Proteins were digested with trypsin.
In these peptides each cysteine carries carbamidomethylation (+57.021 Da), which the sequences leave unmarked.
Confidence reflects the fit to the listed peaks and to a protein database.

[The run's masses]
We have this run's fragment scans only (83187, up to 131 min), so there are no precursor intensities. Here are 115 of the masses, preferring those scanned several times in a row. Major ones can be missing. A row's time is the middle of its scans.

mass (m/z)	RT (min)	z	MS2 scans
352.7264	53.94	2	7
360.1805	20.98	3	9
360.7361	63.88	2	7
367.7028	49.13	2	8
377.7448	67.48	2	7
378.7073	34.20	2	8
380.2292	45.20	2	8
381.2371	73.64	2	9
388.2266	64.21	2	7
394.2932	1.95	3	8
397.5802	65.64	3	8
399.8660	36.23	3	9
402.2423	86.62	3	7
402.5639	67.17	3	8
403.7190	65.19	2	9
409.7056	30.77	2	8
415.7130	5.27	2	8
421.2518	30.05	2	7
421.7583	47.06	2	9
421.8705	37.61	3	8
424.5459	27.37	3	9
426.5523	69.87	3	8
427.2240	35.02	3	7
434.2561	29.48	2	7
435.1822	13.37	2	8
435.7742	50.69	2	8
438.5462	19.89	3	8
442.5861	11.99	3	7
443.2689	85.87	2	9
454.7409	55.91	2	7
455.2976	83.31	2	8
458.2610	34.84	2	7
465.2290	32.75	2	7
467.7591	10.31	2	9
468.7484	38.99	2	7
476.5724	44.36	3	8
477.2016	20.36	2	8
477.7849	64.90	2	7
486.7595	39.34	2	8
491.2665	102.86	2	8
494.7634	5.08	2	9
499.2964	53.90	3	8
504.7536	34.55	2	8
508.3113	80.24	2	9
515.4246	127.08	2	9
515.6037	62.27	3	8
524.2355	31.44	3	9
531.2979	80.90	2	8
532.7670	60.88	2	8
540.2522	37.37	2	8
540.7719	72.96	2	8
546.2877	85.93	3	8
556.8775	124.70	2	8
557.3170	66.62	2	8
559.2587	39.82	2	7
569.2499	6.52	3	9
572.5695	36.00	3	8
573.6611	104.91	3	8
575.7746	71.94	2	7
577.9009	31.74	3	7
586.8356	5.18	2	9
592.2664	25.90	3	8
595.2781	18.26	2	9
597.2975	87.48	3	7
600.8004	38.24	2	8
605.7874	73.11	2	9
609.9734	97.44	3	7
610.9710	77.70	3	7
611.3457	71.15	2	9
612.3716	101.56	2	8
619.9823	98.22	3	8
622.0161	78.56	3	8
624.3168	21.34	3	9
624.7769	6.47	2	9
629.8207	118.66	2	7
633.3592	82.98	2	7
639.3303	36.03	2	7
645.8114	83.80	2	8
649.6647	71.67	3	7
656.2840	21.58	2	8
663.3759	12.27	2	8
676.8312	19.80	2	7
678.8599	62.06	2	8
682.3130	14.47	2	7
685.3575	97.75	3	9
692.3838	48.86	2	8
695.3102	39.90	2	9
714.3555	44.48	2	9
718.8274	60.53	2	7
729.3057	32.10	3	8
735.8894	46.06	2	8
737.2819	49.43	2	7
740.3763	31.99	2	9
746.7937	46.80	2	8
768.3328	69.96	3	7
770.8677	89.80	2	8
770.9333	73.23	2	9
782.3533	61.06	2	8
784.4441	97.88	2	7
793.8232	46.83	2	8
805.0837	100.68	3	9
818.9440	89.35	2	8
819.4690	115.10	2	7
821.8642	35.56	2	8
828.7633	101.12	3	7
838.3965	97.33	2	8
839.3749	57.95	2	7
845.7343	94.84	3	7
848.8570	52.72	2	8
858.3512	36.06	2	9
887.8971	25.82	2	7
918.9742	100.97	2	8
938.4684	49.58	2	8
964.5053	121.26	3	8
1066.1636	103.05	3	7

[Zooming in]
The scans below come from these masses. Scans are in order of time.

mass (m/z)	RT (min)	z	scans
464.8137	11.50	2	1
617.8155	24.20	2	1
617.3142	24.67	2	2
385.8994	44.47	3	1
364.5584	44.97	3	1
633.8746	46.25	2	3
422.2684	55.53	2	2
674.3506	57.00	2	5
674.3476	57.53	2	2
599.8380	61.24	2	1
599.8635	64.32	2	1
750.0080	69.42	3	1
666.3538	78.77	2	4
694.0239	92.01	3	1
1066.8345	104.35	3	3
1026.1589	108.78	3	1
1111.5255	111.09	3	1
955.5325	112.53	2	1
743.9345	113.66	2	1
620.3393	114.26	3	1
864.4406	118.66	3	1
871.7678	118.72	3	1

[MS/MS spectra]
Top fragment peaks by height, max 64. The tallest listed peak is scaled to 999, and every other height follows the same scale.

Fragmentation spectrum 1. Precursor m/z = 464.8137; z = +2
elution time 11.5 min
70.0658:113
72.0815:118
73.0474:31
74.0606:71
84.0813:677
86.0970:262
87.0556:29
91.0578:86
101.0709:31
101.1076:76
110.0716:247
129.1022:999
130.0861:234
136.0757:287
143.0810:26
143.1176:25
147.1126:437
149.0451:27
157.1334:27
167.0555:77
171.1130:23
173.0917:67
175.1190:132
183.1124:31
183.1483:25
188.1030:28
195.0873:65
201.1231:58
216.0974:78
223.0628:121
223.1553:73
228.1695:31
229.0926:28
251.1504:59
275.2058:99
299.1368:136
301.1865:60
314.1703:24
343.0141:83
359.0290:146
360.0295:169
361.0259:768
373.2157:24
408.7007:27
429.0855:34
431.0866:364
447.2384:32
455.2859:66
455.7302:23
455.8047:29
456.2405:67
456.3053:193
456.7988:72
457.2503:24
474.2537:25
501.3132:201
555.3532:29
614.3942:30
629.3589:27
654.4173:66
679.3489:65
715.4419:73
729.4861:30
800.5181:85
Suggested sequence: KAELIVKK
Reliability: moderate
What each peak is: y1-H2O = 129.1022; Imm-K-NH3 = 84.0813; y1 = 147.1126; Imm-L/I = 86.0970; y1-NH3 = 130.0861; precursor-NH3 2+ = 456.3053; Imm-V = 72.0815; y2 = 275.2058; y7 = 800.5181; a1 = 101.1076; b6 = 654.4173; int. ELIV = 455.2859; a3 = 301.1865; b2-NH3 = 183.1124; y6 = 729.4861; b5 = 555.3532; precursor-H2O 2+ = 455.8047; int. AEL = 314.1703

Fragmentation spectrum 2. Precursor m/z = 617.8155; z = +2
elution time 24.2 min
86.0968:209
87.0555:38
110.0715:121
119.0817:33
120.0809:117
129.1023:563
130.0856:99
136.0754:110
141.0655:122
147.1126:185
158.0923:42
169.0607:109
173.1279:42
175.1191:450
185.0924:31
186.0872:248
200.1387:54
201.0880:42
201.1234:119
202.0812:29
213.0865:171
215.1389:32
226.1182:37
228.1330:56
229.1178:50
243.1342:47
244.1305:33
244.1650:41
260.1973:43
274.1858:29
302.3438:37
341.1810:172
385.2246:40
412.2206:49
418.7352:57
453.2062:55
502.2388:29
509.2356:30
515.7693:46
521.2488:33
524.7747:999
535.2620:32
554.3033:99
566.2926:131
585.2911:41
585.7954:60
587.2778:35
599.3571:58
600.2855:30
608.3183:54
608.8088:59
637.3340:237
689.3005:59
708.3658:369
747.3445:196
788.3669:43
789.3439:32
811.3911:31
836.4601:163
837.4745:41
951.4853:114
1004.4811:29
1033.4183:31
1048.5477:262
Suggested sequence: ANPDKAALYDR selected as M+1
Reliability: very high
What each peak is: y9 2+ = 524.7747; y1 = 175.1191; y6 = 708.3658; y9 = 1048.5477; b2 = 186.0872; y5 = 637.3340; Imm-L/I = 86.0968; int. PDK = 341.1810; int. PD = 213.0865; y7 = 836.4601; y4 = 566.2926; y8 = 951.4853; Imm-Y = 136.0754; b2-NH3 = 169.0607; precursor-NH3 2+ = 608.8088; y7 2+ = 418.7352; y3 = 453.2062; int. KA = 200.1387; int. PDKA = 412.2206; y9-H2O 2+ = 515.7693; a2 = 158.0923; Imm-N = 87.0555; b10-H2O 2+ = 521.2488; int. DK = 244.1305; int. PD-CO = 185.0924; b5-NH3 = 509.2356

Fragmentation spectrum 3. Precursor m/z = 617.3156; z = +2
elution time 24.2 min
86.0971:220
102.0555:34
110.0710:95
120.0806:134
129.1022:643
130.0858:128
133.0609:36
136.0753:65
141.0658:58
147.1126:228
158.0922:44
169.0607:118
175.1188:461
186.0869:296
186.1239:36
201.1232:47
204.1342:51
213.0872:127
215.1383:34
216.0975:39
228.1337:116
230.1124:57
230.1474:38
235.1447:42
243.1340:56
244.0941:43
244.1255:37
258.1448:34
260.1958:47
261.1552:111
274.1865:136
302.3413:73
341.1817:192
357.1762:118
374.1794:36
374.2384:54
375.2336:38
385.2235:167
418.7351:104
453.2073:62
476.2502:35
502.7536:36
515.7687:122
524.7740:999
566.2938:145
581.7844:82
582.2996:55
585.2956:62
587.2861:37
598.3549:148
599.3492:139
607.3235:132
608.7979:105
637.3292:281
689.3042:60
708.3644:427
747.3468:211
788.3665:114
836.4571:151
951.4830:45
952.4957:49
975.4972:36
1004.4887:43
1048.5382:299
Suggested sequence: ANPDKAALYDR
Reliability: very high
What each peak is: y9 2+ = 524.7740; y1 = 175.1188; y6 = 708.3644; y9 = 1048.5382; b2 = 186.0869; y5 = 637.3292; Imm-L/I = 86.0971; int. PDK = 341.1817; y7 = 836.4571; y4 = 566.2938; int. PD = 213.0872; y9-H2O 2+ = 515.7687; b2-NH3 = 169.0607; precursor-NH3 2+ = 608.7979; y7 2+ = 418.7351; Imm-Y = 136.0753; y3 = 453.2073; y8 = 951.4830; a2 = 158.0922; y8 2+ = 476.2502

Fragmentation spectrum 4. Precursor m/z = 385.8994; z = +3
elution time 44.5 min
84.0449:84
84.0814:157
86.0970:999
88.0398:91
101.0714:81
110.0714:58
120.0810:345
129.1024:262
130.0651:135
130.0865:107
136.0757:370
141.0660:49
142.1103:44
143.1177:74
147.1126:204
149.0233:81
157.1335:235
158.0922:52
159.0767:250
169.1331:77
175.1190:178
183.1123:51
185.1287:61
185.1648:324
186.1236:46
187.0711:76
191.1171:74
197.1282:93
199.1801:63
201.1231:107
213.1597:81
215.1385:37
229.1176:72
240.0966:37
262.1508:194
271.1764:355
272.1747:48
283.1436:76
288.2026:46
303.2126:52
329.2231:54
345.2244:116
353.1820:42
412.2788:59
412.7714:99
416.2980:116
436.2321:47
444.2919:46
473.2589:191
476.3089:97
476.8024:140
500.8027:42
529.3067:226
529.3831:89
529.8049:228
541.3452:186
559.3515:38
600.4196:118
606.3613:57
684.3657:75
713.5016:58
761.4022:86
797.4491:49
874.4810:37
Suggested sequence: DAQQLAIIRK
Reliability: very high
What each peak is: Imm-L/I = 86.0970; y1-H2O = 129.1024; a2 = 159.0767; y1 = 147.1126; Imm-K-NH3 = 84.0814; y8-NH3 2+ = 476.8024; y5 = 600.4196; y3 = 416.2980; y1-NH3 = 130.0865; y7-NH3 2+ = 412.7714; a1 = 88.0398; y4 = 529.3831; Imm-Q-NH3 = 84.0449; Imm-Q = 101.0714; b2 = 187.0711; y6 = 713.5016; y2 = 303.2126

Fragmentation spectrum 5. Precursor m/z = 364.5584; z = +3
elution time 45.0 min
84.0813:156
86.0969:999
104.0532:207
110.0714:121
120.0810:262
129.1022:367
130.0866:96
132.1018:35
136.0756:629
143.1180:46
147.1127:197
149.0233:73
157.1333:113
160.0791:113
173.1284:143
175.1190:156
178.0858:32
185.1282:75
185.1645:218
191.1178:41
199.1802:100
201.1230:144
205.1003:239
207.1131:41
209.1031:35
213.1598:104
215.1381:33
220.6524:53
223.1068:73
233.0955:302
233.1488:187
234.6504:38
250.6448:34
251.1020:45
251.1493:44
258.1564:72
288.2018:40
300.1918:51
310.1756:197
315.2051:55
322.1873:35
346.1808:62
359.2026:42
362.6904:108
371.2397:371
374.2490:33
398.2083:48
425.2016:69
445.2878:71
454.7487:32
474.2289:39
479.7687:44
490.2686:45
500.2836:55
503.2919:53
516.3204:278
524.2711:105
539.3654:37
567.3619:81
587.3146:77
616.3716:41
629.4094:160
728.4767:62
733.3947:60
Suggested sequence: YSIVIAAAKR
Reliability: very high
What each peak is: Imm-L/I = 86.0969; Imm-Y = 136.0756; b2-H2O = 233.0955; y5 = 516.3204; y6 = 629.4094; Imm-K-NH3 = 84.0813; y1 = 175.1190; a2 = 223.1068; y4 = 445.2878; y7 = 728.4767; b3-H2O = 346.1808; y6 2+ = 315.2051; int. SIV = 300.1918; b2 = 251.1020; y3 = 374.2490

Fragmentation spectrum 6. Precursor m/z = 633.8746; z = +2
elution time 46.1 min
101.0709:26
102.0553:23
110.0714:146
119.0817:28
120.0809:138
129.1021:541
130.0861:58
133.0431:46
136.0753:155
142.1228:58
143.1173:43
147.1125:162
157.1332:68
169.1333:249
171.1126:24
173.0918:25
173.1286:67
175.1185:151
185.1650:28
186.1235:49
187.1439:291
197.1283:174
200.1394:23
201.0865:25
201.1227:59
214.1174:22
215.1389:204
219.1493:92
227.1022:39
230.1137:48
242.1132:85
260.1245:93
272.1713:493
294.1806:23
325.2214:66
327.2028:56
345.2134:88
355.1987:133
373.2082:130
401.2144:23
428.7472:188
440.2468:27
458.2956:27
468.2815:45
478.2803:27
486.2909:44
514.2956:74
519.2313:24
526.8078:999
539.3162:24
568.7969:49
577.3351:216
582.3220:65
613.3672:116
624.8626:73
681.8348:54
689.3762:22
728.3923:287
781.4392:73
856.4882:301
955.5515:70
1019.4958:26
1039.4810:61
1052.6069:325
Suggested sequence: ITPVKDVIEPR
Reliability: very high
What each peak is: y9 2+ = 526.8078; y2 = 272.1713; y9 = 1052.6069; y7 = 856.4882; a2 = 187.1439; y6 = 728.3923; y10 2+ = 577.3351; b2 = 215.1389; y7 2+ = 428.7472; b2-H2O = 197.1283; y1 = 175.1185; y5 = 613.3672; y4 = 514.2956; precursor-H2O 2+ = 624.8626; y8 = 955.5515; int. PVK = 325.2214; int. EP = 227.1022; y8 2+ = 478.2803; int. PVKD = 440.2468; int. PVKDV = 539.3162; y3 = 401.2144; b3-H2O = 294.1806; Imm-E = 102.0553

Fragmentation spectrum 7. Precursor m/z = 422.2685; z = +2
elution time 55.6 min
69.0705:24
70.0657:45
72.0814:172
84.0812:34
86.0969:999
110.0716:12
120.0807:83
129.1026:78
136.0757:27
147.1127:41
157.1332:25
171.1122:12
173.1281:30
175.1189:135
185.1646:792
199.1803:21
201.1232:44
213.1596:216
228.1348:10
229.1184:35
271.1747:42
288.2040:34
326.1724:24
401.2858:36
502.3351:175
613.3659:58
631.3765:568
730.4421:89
Suggested sequence: IVETILR
Reliability: high
What each peak is: Imm-L/I = 86.0969; a2 = 185.1646; y5 = 631.3765; b2 = 213.1596; y4 = 502.3351; Imm-V = 72.0814; y1 = 175.1189; y6 = 730.4421; y5-H2O = 613.3659; int. VE-CO = 201.1232; y2-NH3 = 271.1747; y3 = 401.2858; int. VE = 229.1184; y2 = 288.2040

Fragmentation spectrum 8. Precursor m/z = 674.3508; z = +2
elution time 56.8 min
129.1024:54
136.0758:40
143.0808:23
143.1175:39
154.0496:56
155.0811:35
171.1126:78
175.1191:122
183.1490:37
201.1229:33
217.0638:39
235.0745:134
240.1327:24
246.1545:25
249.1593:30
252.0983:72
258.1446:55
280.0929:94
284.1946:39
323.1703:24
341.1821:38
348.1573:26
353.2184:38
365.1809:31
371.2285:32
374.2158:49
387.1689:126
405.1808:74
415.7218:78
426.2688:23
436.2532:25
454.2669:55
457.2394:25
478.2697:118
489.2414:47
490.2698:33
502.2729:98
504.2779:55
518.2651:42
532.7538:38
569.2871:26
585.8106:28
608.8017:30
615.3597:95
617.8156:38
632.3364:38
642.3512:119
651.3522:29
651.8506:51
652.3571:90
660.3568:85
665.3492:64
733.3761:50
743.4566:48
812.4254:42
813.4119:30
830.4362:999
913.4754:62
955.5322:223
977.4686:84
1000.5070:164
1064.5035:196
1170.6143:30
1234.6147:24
Suggested sequence: IGISM[Oxidation]PTQSLER
Reliability: very high
What each peak is: y7 = 830.4362; y9 = 1064.5035; y9-CH4SO = 1000.5070; int. SM[Oxidation] = 235.0745; y1 = 175.1191; precursor-CH4SO 2+ = 642.3512; y8 = 977.4686; b2 = 171.1126; y7 2+ = 415.7218; int. GISM[Oxidation] = 405.1808; precursor-H2O 2+ = 665.3492; y8-CH4SO = 913.4754; y4 = 504.2779; int. GIS = 258.1446; b5-CH4SO = 454.2669; y6 = 733.3761; y8 2+ = 489.2414; y7-H2O = 812.4254; b5 = 518.2651; a2 = 143.1175; b3 = 284.1946; int. SM[Oxidation]-H2O = 217.0638; y11 2+ = 617.8156; y5 = 632.3364; b4-H2O = 353.2184; y9 2+ = 532.7538; int. IS = 201.1229; a5 = 490.2698; b4 = 371.2285; y11-H2O 2+ = 608.8017; y7-NH3 = 813.4119; y11-CH4SO = 1170.6143; y11-CH4SO 2+ = 585.8106; int. ISM[Oxidation] = 348.1573; y8-CH4SO 2+ = 457.2394; y11 = 1234.6147; int. GIS-H2O = 240.1327

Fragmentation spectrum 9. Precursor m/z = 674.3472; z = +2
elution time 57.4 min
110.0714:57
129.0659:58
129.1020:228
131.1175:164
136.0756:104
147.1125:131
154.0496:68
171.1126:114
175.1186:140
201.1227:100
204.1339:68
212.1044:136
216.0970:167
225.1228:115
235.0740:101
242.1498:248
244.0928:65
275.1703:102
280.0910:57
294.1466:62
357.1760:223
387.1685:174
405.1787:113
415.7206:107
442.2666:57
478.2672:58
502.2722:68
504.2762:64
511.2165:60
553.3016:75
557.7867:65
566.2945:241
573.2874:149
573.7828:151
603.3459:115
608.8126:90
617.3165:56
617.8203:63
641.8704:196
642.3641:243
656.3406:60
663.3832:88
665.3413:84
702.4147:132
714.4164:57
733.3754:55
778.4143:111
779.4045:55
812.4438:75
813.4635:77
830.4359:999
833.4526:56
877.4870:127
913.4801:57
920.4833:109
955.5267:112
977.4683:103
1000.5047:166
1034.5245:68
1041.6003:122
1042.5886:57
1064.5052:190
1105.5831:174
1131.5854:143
The same precursor as scan 8. Shared peaks include that scan's b2, y1, y4, y6, y7, y7 2+, y8 and y9.
Suggested sequence: IGISM[Oxidation]PTQSLER
Reliability: high
What each peak is: y7 = 830.4359; y9 = 1064.5052; y9-CH4SO = 1000.5047; y1 = 175.1186; b2 = 171.1126; int. GISM[Oxidation] = 405.1787; y7 2+ = 415.7206; y8 = 977.4683; precursor-H2O 2+ = 665.3413; y4 = 504.2762; y6 = 733.3754

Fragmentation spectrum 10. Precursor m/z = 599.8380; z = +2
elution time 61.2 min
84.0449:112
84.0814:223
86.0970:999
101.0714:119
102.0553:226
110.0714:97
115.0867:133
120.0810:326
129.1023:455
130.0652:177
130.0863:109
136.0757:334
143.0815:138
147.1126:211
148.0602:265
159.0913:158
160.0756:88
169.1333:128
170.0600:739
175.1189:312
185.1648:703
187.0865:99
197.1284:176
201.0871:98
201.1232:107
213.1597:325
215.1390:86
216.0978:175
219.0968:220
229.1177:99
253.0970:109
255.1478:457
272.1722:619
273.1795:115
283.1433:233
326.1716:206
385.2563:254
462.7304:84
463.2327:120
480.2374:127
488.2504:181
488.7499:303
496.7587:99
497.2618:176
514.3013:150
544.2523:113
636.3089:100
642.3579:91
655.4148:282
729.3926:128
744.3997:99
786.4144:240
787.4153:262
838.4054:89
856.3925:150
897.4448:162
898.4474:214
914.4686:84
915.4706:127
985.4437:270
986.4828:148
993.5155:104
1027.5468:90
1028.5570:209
Suggested sequence: KQVSIVPVEAE
Reliability: high
What each peak is: Imm-L/I = 86.0970; b6 = 655.4148; y1 = 148.0602; Imm-E = 102.0553; Imm-K-NH3 = 84.0814; y2 = 219.0968; Imm-Q = 101.0714; y5 = 544.2523; Imm-E-H2O = 84.0449; y2-H2O = 201.0871

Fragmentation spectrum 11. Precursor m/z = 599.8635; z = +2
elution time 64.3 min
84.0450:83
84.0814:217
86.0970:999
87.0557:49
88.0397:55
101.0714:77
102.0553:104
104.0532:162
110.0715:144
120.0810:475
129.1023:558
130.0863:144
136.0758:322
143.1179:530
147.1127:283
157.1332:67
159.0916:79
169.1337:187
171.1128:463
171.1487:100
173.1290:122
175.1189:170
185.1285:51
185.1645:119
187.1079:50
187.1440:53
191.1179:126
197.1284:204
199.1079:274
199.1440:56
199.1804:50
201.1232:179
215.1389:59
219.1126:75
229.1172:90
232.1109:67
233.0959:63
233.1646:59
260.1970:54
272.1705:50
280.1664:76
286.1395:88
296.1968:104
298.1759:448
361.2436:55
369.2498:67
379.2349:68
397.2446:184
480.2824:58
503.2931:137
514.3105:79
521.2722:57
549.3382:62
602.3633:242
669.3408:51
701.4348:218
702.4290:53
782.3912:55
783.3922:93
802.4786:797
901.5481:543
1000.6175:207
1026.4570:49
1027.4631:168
Suggested sequence: TPVVTVVTQVR
Reliability: very high
What each peak is: y7 = 802.4786; y8 = 901.5481; a2 = 171.1128; b3 = 298.1759; b2 = 199.1079; y5 = 602.3633; y6 = 701.4348; y9 = 1000.6175; b4 = 397.2446; y1 = 175.1189; y4 = 503.2931; int. PVV = 296.1968; Imm-Q-NH3 = 84.0450; Imm-Q = 101.0714; b3-H2O = 280.1664; b4-H2O = 379.2349; a4 = 369.2498; y10 2+ = 549.3382; b5-H2O = 480.2824

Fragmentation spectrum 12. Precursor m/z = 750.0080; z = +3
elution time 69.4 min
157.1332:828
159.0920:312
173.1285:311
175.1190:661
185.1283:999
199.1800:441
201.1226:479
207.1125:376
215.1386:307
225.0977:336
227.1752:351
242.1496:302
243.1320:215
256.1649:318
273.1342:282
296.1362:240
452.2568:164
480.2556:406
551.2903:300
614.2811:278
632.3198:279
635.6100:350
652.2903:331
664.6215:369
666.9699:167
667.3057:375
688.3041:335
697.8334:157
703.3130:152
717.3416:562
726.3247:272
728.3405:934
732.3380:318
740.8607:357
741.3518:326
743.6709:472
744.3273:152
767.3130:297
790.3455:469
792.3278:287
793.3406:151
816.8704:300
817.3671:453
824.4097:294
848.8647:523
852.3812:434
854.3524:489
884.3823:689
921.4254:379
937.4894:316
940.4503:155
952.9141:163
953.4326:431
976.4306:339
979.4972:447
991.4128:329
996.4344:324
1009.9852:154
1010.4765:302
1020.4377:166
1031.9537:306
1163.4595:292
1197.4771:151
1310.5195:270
Suggested sequence: ALASHALCIFGDHSDVM[Oxidation]ACR selected as M+1
Reliability: very high
What each peak is: b2 = 185.1283; precursor-CH4SO 3+ = 728.3405; a2 = 157.1332; y15 2+ = 884.3823; y1 = 175.1190; y14 2+ = 848.8647; y7 = 854.3524; precursor-H2O 3+ = 743.6709; y14-CH4SO 2+ iso1 = 817.3671; y15-CH4SO 2+ = 852.3812; b5 = 480.2556; b17 2+ = 921.4254; y17 3+ = 664.6215; b14 2+ = 740.8607; int. SH = 225.0977; y18 3+ = 688.3041; y5 = 652.2903; y8 = 991.4128; y17 2+ = 996.4344; b3 = 256.1649; b9 = 937.4894; y18 2+ = 1031.9537; b6 = 551.2903; y14-CH4SO 2+ = 816.8704; y6 = 767.3130; b8 = 824.4097; y10 = 1163.4595; y13 2+ = 792.3278; y11 = 1310.5195; int. ASH = 296.1362; y16 2+ = 952.9141; y12-H2O 2+ = 703.3130

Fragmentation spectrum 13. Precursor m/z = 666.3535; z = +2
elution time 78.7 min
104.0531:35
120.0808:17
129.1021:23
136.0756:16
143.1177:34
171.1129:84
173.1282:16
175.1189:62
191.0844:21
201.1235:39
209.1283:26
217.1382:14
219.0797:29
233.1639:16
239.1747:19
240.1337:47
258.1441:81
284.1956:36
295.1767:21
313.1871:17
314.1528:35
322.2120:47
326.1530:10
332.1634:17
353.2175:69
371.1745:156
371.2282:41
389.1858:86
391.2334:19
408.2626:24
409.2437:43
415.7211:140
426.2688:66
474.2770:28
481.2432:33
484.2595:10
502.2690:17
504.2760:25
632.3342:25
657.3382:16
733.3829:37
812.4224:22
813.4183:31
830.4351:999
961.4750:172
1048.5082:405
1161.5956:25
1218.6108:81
Against scan 9, this peptide measures about 15.99 Da lighter. Recurring here: that scan's b2, y1, y4, y6, y7 and y7 2+. Moved by the same mass: scan 9's y8 to 961.4750, y9 to 1048.5082.
Suggested sequence: IGISMPTQSLER
Reliability: very high
What each peak is: y7 = 830.4351; y9 = 1048.5082; y8 = 961.4750; y7 2+ = 415.7211; int. GISM = 389.1858; b2 = 171.1129; int. GIS = 258.1441; y11 = 1218.6108; b4-H2O = 353.2175; y1 = 175.1189; int. GIS-H2O = 240.1337; b4 = 371.2282; int. IS = 201.1235; y6 = 733.3829; b3 = 284.1956; int. ISM-H2O = 314.1528; Imm-M = 104.0531; a2 = 143.1177; y8 2+ = 481.2432; int. SM = 219.0797; a5 = 474.2770; y5 = 632.3342; y10 = 1161.5956; y4 = 504.2760; y7-H2O = 812.4224; int. SM-CO = 191.0844; int. ISM = 332.1634; b5 = 502.2690; int. IS-CO = 173.1282; b5-H2O = 484.2595

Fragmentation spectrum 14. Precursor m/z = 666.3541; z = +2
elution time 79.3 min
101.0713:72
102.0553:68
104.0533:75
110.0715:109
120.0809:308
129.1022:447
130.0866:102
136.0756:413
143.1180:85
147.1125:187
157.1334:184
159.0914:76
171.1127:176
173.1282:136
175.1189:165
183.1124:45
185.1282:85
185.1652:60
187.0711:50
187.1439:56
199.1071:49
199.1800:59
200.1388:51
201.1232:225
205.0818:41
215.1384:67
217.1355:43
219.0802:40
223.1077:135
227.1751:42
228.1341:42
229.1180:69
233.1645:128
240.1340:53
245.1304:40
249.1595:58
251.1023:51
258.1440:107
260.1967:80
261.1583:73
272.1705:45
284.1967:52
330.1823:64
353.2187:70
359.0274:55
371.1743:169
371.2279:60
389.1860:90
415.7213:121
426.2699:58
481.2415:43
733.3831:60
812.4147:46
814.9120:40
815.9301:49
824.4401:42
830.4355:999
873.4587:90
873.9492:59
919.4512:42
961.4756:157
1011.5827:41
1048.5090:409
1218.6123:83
The same precursor as scan 13. Shared peaks include scan 13's y1, y6, y7, y7 2+, y8, y8 2+, y9 and y11.
Suggested sequence: IGISMPTQSLER
Reliability: very high
What each peak is: y7 = 830.4355; y9 = 1048.5090; b2 = 171.1127; y1 = 175.1189; y8 = 961.4756; y7 2+ = 415.7213; int. GIS = 258.1440; int. GISM = 389.1860; a2 = 143.1180; y11 = 1218.6123; Imm-M = 104.0533; Imm-Q = 101.0713; b4-H2O = 353.2187; Imm-E = 102.0553; y6 = 733.3831; b4 = 371.2279; int. GIS-H2O = 240.1340; b3 = 284.1967; y8 2+ = 481.2415

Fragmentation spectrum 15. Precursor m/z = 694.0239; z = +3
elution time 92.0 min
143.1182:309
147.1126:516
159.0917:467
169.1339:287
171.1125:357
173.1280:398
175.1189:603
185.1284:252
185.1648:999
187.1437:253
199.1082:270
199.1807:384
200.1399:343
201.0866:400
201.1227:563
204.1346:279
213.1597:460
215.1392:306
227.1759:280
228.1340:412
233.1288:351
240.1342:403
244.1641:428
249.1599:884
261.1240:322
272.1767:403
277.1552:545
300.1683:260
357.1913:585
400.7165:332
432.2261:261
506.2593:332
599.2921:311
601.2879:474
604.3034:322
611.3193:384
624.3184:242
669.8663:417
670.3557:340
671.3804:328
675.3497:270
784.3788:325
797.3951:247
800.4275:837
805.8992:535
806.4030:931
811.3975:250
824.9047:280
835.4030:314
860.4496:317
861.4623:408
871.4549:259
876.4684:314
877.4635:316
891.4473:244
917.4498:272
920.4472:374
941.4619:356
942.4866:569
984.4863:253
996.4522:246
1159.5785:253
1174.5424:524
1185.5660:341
Suggested sequence: LWGLPTQVNSQVNHPFDK
Reliability: high
What each peak is: y14 2+ iso1 = 806.4030; b3 = 357.1913; y14 2+ = 805.8992; y1 = 147.1126; Imm-W = 159.0917; a2 = 272.1767; y10 = 1185.5660; y4 = 506.2593; b2 = 300.1683; y8 = 984.4863

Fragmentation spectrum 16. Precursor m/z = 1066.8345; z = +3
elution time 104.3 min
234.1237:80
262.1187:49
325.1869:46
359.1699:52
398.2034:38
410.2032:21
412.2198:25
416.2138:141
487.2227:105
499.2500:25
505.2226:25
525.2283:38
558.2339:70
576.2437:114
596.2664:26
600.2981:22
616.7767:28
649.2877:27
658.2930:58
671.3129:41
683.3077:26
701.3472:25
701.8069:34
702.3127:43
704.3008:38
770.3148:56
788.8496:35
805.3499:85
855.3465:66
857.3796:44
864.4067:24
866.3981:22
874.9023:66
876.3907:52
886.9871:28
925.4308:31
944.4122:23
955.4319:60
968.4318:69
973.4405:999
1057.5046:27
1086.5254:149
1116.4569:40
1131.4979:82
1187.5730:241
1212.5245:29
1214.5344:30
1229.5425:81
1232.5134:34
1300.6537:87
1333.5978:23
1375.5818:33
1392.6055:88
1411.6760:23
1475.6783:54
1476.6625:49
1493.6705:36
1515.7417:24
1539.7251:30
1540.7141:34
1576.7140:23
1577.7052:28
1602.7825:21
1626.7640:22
Suggested sequence: not identified

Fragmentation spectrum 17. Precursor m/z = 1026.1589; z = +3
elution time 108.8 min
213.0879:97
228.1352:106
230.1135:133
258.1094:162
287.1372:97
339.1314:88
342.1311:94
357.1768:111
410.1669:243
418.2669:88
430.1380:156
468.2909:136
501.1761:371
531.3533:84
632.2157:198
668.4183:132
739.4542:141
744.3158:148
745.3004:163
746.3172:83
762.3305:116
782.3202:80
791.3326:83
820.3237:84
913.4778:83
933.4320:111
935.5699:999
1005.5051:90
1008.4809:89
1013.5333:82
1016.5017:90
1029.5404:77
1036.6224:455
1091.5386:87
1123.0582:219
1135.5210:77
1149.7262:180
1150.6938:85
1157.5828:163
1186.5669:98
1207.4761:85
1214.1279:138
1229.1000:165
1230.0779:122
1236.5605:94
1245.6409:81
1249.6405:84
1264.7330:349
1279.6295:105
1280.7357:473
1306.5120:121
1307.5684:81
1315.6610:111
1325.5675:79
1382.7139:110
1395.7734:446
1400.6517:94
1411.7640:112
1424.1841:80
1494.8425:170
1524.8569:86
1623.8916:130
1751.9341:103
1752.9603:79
Suggested sequence: QTGCAMLCESSVQEVMDLTPVAHLSAIK selected as M+1
Reliability: very high
What each peak is: y9 = 935.5699; y10 = 1036.6224; y13 = 1395.7734; b5-NH3 = 501.1761; y12 = 1264.7330; b6-NH3 = 632.2157; y14 = 1494.8425; y21 2+ = 1157.5828; b7-NH3 = 745.3004; int. QE = 258.1094; b4-NH3 = 430.1380; b7-H2O = 744.3158; y7 = 739.4542; y22 2+ = 1214.1279; y9 2+ = 468.2909; b2 = 230.1135; y6 = 668.4183; y15 = 1623.8916; b12-H2O = 1306.5120; b7 = 762.3305; int. VQE = 357.1768; int. VQ = 228.1352; y23 2+ = 1279.6295; y16 = 1751.9341; b3 = 287.1372; b2-NH3 = 213.0879; y4 = 418.2669; b11-H2O = 1207.4761; y5 = 531.3533

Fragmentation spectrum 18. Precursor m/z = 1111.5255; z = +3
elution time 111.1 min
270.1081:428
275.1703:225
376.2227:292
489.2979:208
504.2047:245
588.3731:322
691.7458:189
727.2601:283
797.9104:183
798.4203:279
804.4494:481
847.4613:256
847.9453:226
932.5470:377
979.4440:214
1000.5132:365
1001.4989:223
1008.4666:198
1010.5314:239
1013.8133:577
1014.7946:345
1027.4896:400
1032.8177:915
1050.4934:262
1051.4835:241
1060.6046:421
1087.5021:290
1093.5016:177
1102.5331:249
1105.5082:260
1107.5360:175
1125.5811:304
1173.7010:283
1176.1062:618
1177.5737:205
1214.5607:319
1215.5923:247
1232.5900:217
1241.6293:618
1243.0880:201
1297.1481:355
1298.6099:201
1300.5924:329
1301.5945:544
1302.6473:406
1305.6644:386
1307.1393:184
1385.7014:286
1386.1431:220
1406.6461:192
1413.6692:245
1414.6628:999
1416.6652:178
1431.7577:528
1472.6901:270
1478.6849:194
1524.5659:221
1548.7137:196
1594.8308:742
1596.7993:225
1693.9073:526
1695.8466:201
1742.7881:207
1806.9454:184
Suggested sequence: AYGPDGCQMTDDAAAIVYEEIQKTDVLTGAK selected as M+2
Reliability: very high
What each peak is: y29 3+ = 1032.8177; y14 = 1594.8308; y22 2+ = 1176.1062; y23 2+ = 1241.6293; y28 3+ = 1013.8133; y13 = 1431.7577; y15 = 1693.9073; y8 = 804.4494; int. GPD = 270.1081; y10 = 1060.6046; y24 2+ = 1305.6644; y9 = 932.5470; y24-NH3 2+ = 1297.1481; y6 = 588.3731; y21 2+ = 1125.5811; y4 = 376.2227; y11 = 1173.7010; y15 2+ = 847.4613; b5 = 504.2047; y3 = 275.1703; b15 = 1524.5659; y5 = 489.2979; y29 2+ = 1548.7137; y14 2+ = 797.9104

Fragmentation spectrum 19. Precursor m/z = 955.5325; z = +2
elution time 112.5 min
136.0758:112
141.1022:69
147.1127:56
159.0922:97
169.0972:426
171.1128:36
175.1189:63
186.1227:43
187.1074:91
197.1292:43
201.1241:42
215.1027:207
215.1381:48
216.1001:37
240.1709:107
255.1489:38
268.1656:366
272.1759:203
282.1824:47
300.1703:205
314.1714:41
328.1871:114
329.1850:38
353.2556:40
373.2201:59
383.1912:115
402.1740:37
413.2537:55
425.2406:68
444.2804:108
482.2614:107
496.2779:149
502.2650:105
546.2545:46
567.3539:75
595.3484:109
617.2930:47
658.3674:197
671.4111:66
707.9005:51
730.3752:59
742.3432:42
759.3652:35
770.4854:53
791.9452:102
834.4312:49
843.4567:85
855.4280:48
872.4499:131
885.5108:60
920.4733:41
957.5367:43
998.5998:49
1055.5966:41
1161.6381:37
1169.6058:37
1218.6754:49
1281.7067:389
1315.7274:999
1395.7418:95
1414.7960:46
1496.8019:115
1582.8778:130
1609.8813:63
Suggested sequence: DVLPAVPGYLDVNLPSLK
Reliability: very high
What each peak is: y12 = 1315.7274; int. PA = 169.0972; int. PAV = 268.1656; b2 = 215.1027; y12 2+ = 658.3674; b5 = 496.2779; y15 = 1582.8778; b3 = 328.1871; Imm-Y = 136.0758; b6 = 595.3484; y4 = 444.2804; y15 2+ = 791.9452; a2 = 187.1074; a6 = 567.3539; int. PA-CO = 141.1022; b4 = 425.2406; y6 = 671.4111; y8 = 885.5108; y1 = 147.1127; y7 = 770.4854; y13 2+ = 707.9005; y9 = 998.5998; y11 = 1218.6754; int. LPA = 282.1824; int. PGYLD = 546.2545; y13 = 1414.7960; int. VP = 197.1292; int. SL = 201.1241; int. AV = 171.1128

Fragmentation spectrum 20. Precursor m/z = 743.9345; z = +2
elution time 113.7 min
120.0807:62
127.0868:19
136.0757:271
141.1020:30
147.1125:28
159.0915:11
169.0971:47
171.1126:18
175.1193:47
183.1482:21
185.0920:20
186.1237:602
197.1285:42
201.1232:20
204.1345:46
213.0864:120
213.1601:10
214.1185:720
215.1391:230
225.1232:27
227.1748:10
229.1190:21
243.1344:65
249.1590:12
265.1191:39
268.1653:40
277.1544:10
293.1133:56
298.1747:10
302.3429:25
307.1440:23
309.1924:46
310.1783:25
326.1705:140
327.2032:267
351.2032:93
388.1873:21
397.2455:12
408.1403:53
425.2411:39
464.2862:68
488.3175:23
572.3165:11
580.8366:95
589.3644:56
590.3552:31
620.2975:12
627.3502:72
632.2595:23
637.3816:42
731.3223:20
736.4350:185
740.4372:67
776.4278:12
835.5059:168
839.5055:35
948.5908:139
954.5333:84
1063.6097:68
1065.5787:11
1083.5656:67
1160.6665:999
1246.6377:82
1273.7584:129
Suggested sequence: NVLPDIVFTSLLR
Reliability: very high
What each peak is: y10 = 1160.6665; b2 = 214.1185; a2 = 186.1237; b3 = 327.2032; y6 = 736.4350; y7 = 835.5059; int. LPD = 326.1705; y8 = 948.5908; y11 = 1273.7584; int. PD = 213.0864; y10 2+ = 580.8366; y9 = 1063.6097; Imm-F = 120.0807; y5 = 589.3644; y1 = 175.1193; b3-H2O = 309.1924; y11 2+ = 637.3816; int. VLPD = 425.2411; b3-NH3 = 310.1783; y4 = 488.3175; int. DI = 229.1190; int. SL = 201.1232; int. PD-CO = 185.0920; y10-NH3 2+ = 572.3165; int. VL = 213.1601; int. LL = 227.1748

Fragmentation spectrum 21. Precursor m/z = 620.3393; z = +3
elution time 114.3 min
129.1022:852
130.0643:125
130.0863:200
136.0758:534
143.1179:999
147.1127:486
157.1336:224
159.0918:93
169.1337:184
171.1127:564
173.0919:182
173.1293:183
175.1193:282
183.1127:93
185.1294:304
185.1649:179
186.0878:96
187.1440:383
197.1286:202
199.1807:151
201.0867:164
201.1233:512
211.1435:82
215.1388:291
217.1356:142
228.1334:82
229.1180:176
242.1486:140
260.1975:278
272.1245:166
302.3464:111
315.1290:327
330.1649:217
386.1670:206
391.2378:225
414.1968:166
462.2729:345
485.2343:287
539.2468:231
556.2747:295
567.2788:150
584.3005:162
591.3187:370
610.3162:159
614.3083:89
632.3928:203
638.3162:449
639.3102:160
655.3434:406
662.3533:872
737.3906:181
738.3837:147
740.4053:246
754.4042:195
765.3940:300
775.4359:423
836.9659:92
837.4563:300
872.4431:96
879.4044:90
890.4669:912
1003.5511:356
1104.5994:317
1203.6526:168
Suggested sequence: AVANEAVVTLDLAEAMLK selected as M+1
Reliability: very high
What each peak is: a2 = 143.1179; y8 = 890.4669; y6 = 662.3533; y1-H2O = 129.1022; b2 = 171.1127; int. VT = 201.1233; y1 = 147.1127; b7-NH3 = 638.3162; y7 = 775.4359; b7 = 655.3434; int. TL-CO = 187.1440; y5 = 591.3187; y9 = 1003.5511; y4 = 462.2729; int. ANE = 315.1290; y10 = 1104.5994; int. LA = 185.1294; b9-H2O = 837.4563; b6 = 556.2747; int. TL = 215.1388; b5 = 485.2343; y2 = 260.1975; b6-NH3 = 539.2468; y3 = 391.2378; int. LA-CO = 157.1336; int. TLD = 330.1649; int. ANEA = 386.1670; int. TL-H2O = 197.1286; y1-NH3 = 130.0863; b8 = 754.4042; int. VT-CO = 173.1293; int. EA-CO = 173.0919; b8-NH3 = 737.3906; int. LD = 229.1180; y11 = 1203.6526; int. AEA = 272.1245; int. VANE = 414.1968; int. EA = 201.0867; b3 = 242.1486; y8-H2O = 872.4431; int. AN = 186.0878; int. VT-H2O = 183.1127

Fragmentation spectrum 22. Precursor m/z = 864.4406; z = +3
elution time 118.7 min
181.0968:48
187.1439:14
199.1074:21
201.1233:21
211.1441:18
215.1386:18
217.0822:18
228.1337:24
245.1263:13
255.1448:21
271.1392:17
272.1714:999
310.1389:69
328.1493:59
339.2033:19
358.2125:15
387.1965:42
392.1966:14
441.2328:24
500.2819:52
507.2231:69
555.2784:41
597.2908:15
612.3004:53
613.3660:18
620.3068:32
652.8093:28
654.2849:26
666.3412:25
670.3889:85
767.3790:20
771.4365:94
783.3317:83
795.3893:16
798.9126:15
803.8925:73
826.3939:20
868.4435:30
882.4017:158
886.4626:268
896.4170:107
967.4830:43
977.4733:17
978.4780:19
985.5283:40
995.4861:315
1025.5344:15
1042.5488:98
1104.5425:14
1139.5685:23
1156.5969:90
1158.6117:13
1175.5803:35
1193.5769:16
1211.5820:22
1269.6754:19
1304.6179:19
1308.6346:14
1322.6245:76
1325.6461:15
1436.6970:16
Suggested sequence: IPFFDFEVPTELNGVDTGILDPR
Reliability: very high
What each peak is: y2 = 272.1714; b8 = 995.4861; y8 = 886.4626; b7 = 896.4170; y10 = 1042.5488; y7 = 771.4365; y11 = 1156.5969; y6 = 670.3889; int. PFFDFE = 783.3317; b11 = 1322.6245; int. PTE-H2O = 310.1389; int. PFFD = 507.2231; int. PTE = 328.1493; int. PTELNG = 612.3004; y4 = 500.2819; int. PT-H2O = 181.0968; y3 = 387.1965; int. PTELN = 555.2784; y9 = 985.5283; b10-H2O = 1175.5803; b5 = 620.3068; y8-H2O = 868.4435; int. PTEL = 441.2328; int. LN = 228.1337; y11-NH3 = 1139.5685; y2-NH3 = 255.1448; int. PT = 199.1074; b6 = 767.3790; b8-H2O iso1 = 978.4780; b11-H2O = 1304.6179; y12 = 1269.6754; b2 = 211.1441; y5 = 613.3660; int. DT = 217.0822; b8-H2O = 977.4733; int. NGV = 271.1392; b10 = 1193.5769; y15 2+ = 798.9126; b3 = 358.2125; y10-NH3 = 1025.5344; int. PFF = 392.1966; int. PF = 245.1263

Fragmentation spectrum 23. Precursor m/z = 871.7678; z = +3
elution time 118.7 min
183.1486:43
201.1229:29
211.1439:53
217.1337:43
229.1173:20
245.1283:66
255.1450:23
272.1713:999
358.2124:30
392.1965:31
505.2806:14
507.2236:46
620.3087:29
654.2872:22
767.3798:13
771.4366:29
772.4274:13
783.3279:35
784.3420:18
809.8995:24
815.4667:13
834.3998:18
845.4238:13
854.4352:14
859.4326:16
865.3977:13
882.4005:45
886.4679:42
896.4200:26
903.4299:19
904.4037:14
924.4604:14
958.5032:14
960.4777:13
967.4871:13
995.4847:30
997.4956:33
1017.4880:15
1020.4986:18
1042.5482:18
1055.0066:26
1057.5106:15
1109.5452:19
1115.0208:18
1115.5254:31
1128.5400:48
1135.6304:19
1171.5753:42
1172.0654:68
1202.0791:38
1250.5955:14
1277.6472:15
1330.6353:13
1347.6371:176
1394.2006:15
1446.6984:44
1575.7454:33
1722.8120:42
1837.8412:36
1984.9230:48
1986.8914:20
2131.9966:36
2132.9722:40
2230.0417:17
Compared with scan 22, the neutral mass is about 21.98 Da heavier. The peaks in common include that scan's b5, b6, b7, b8, y2, y7, y8 and y10. Shifted by that mass, divided by the ion's charge: scan 22's y15 2+ to 809.8995.
Suggested sequence: IPFFDFEVPTELNGVDTGILDPR plus a sodium ion in place of a proton (+21.982 Da), site not determined
Reliability: high
What each peak is: y2 = 272.1713; int. PF = 245.1283; b2 = 211.1439; y20 2+ = 1128.5400; int. PFFD = 507.2236; a2 = 183.1486; int. PF-CO = 217.1337; y8 = 886.4679; y21 2+ = 1202.0791; y18 2+ = 997.4956; int. PFF = 392.1965; b3 = 358.2124; b8 = 995.4847; b5 = 620.3087; y7 = 771.4366; int. EV-CO = 201.1229; y19 2+ = 1055.0066; b7 = 896.4200; y15 2+ = 809.8995; y2-NH3 = 255.1450; int. PFFDF = 654.2872; int. EV = 229.1173; y10 = 1042.5482; y16 2+ = 859.4326; y22 2+ = 1250.5955; b4 = 505.2806; a8 = 967.4871; b6 = 767.3798

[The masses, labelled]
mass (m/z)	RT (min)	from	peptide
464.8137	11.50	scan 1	KAELIVKK (uncertain)
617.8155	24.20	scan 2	ANPDKAALYDR selected as M+1
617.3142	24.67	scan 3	ANPDKAALYDR
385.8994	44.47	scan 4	DAQQLAIIRK
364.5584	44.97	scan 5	YSIVIAAAKR
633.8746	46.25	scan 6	ITPVKDVIEPR
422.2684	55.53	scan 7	IVETILR
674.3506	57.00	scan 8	IGISM[Oxidation]PTQSLER
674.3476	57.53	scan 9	IGISM[Oxidation]PTQSLER
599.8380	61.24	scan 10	KQVSIVPVEAE
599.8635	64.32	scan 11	TPVVTVVTQVR
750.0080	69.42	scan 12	ALASHALCIFGDHSDVM[Oxidation]ACR selected as M+1
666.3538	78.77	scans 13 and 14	IGISMPTQSLER
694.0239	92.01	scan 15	LWGLPTQVNSQVNHPFDK
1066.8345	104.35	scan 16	unknown
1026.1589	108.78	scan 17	QTGCAMLCESSVQEVMDLTPVAHLSAIK selected as M+1
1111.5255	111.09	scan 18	AYGPDGCQMTDDAAAIVYEEIQKTDVLTGAK selected as M+2
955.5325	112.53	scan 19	DVLPAVPGYLDVNLPSLK
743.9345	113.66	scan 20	NVLPDIVFTSLLR
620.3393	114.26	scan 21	AVANEAVVTLDLAEAMLK selected as M+1
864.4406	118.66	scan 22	IPFFDFEVPTELNGVDTGILDPR
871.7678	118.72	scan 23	IPFFDFEVPTELNGVDTGILDPR with a sodium ion in place of a proton (+21.982 Da) (unlocalised)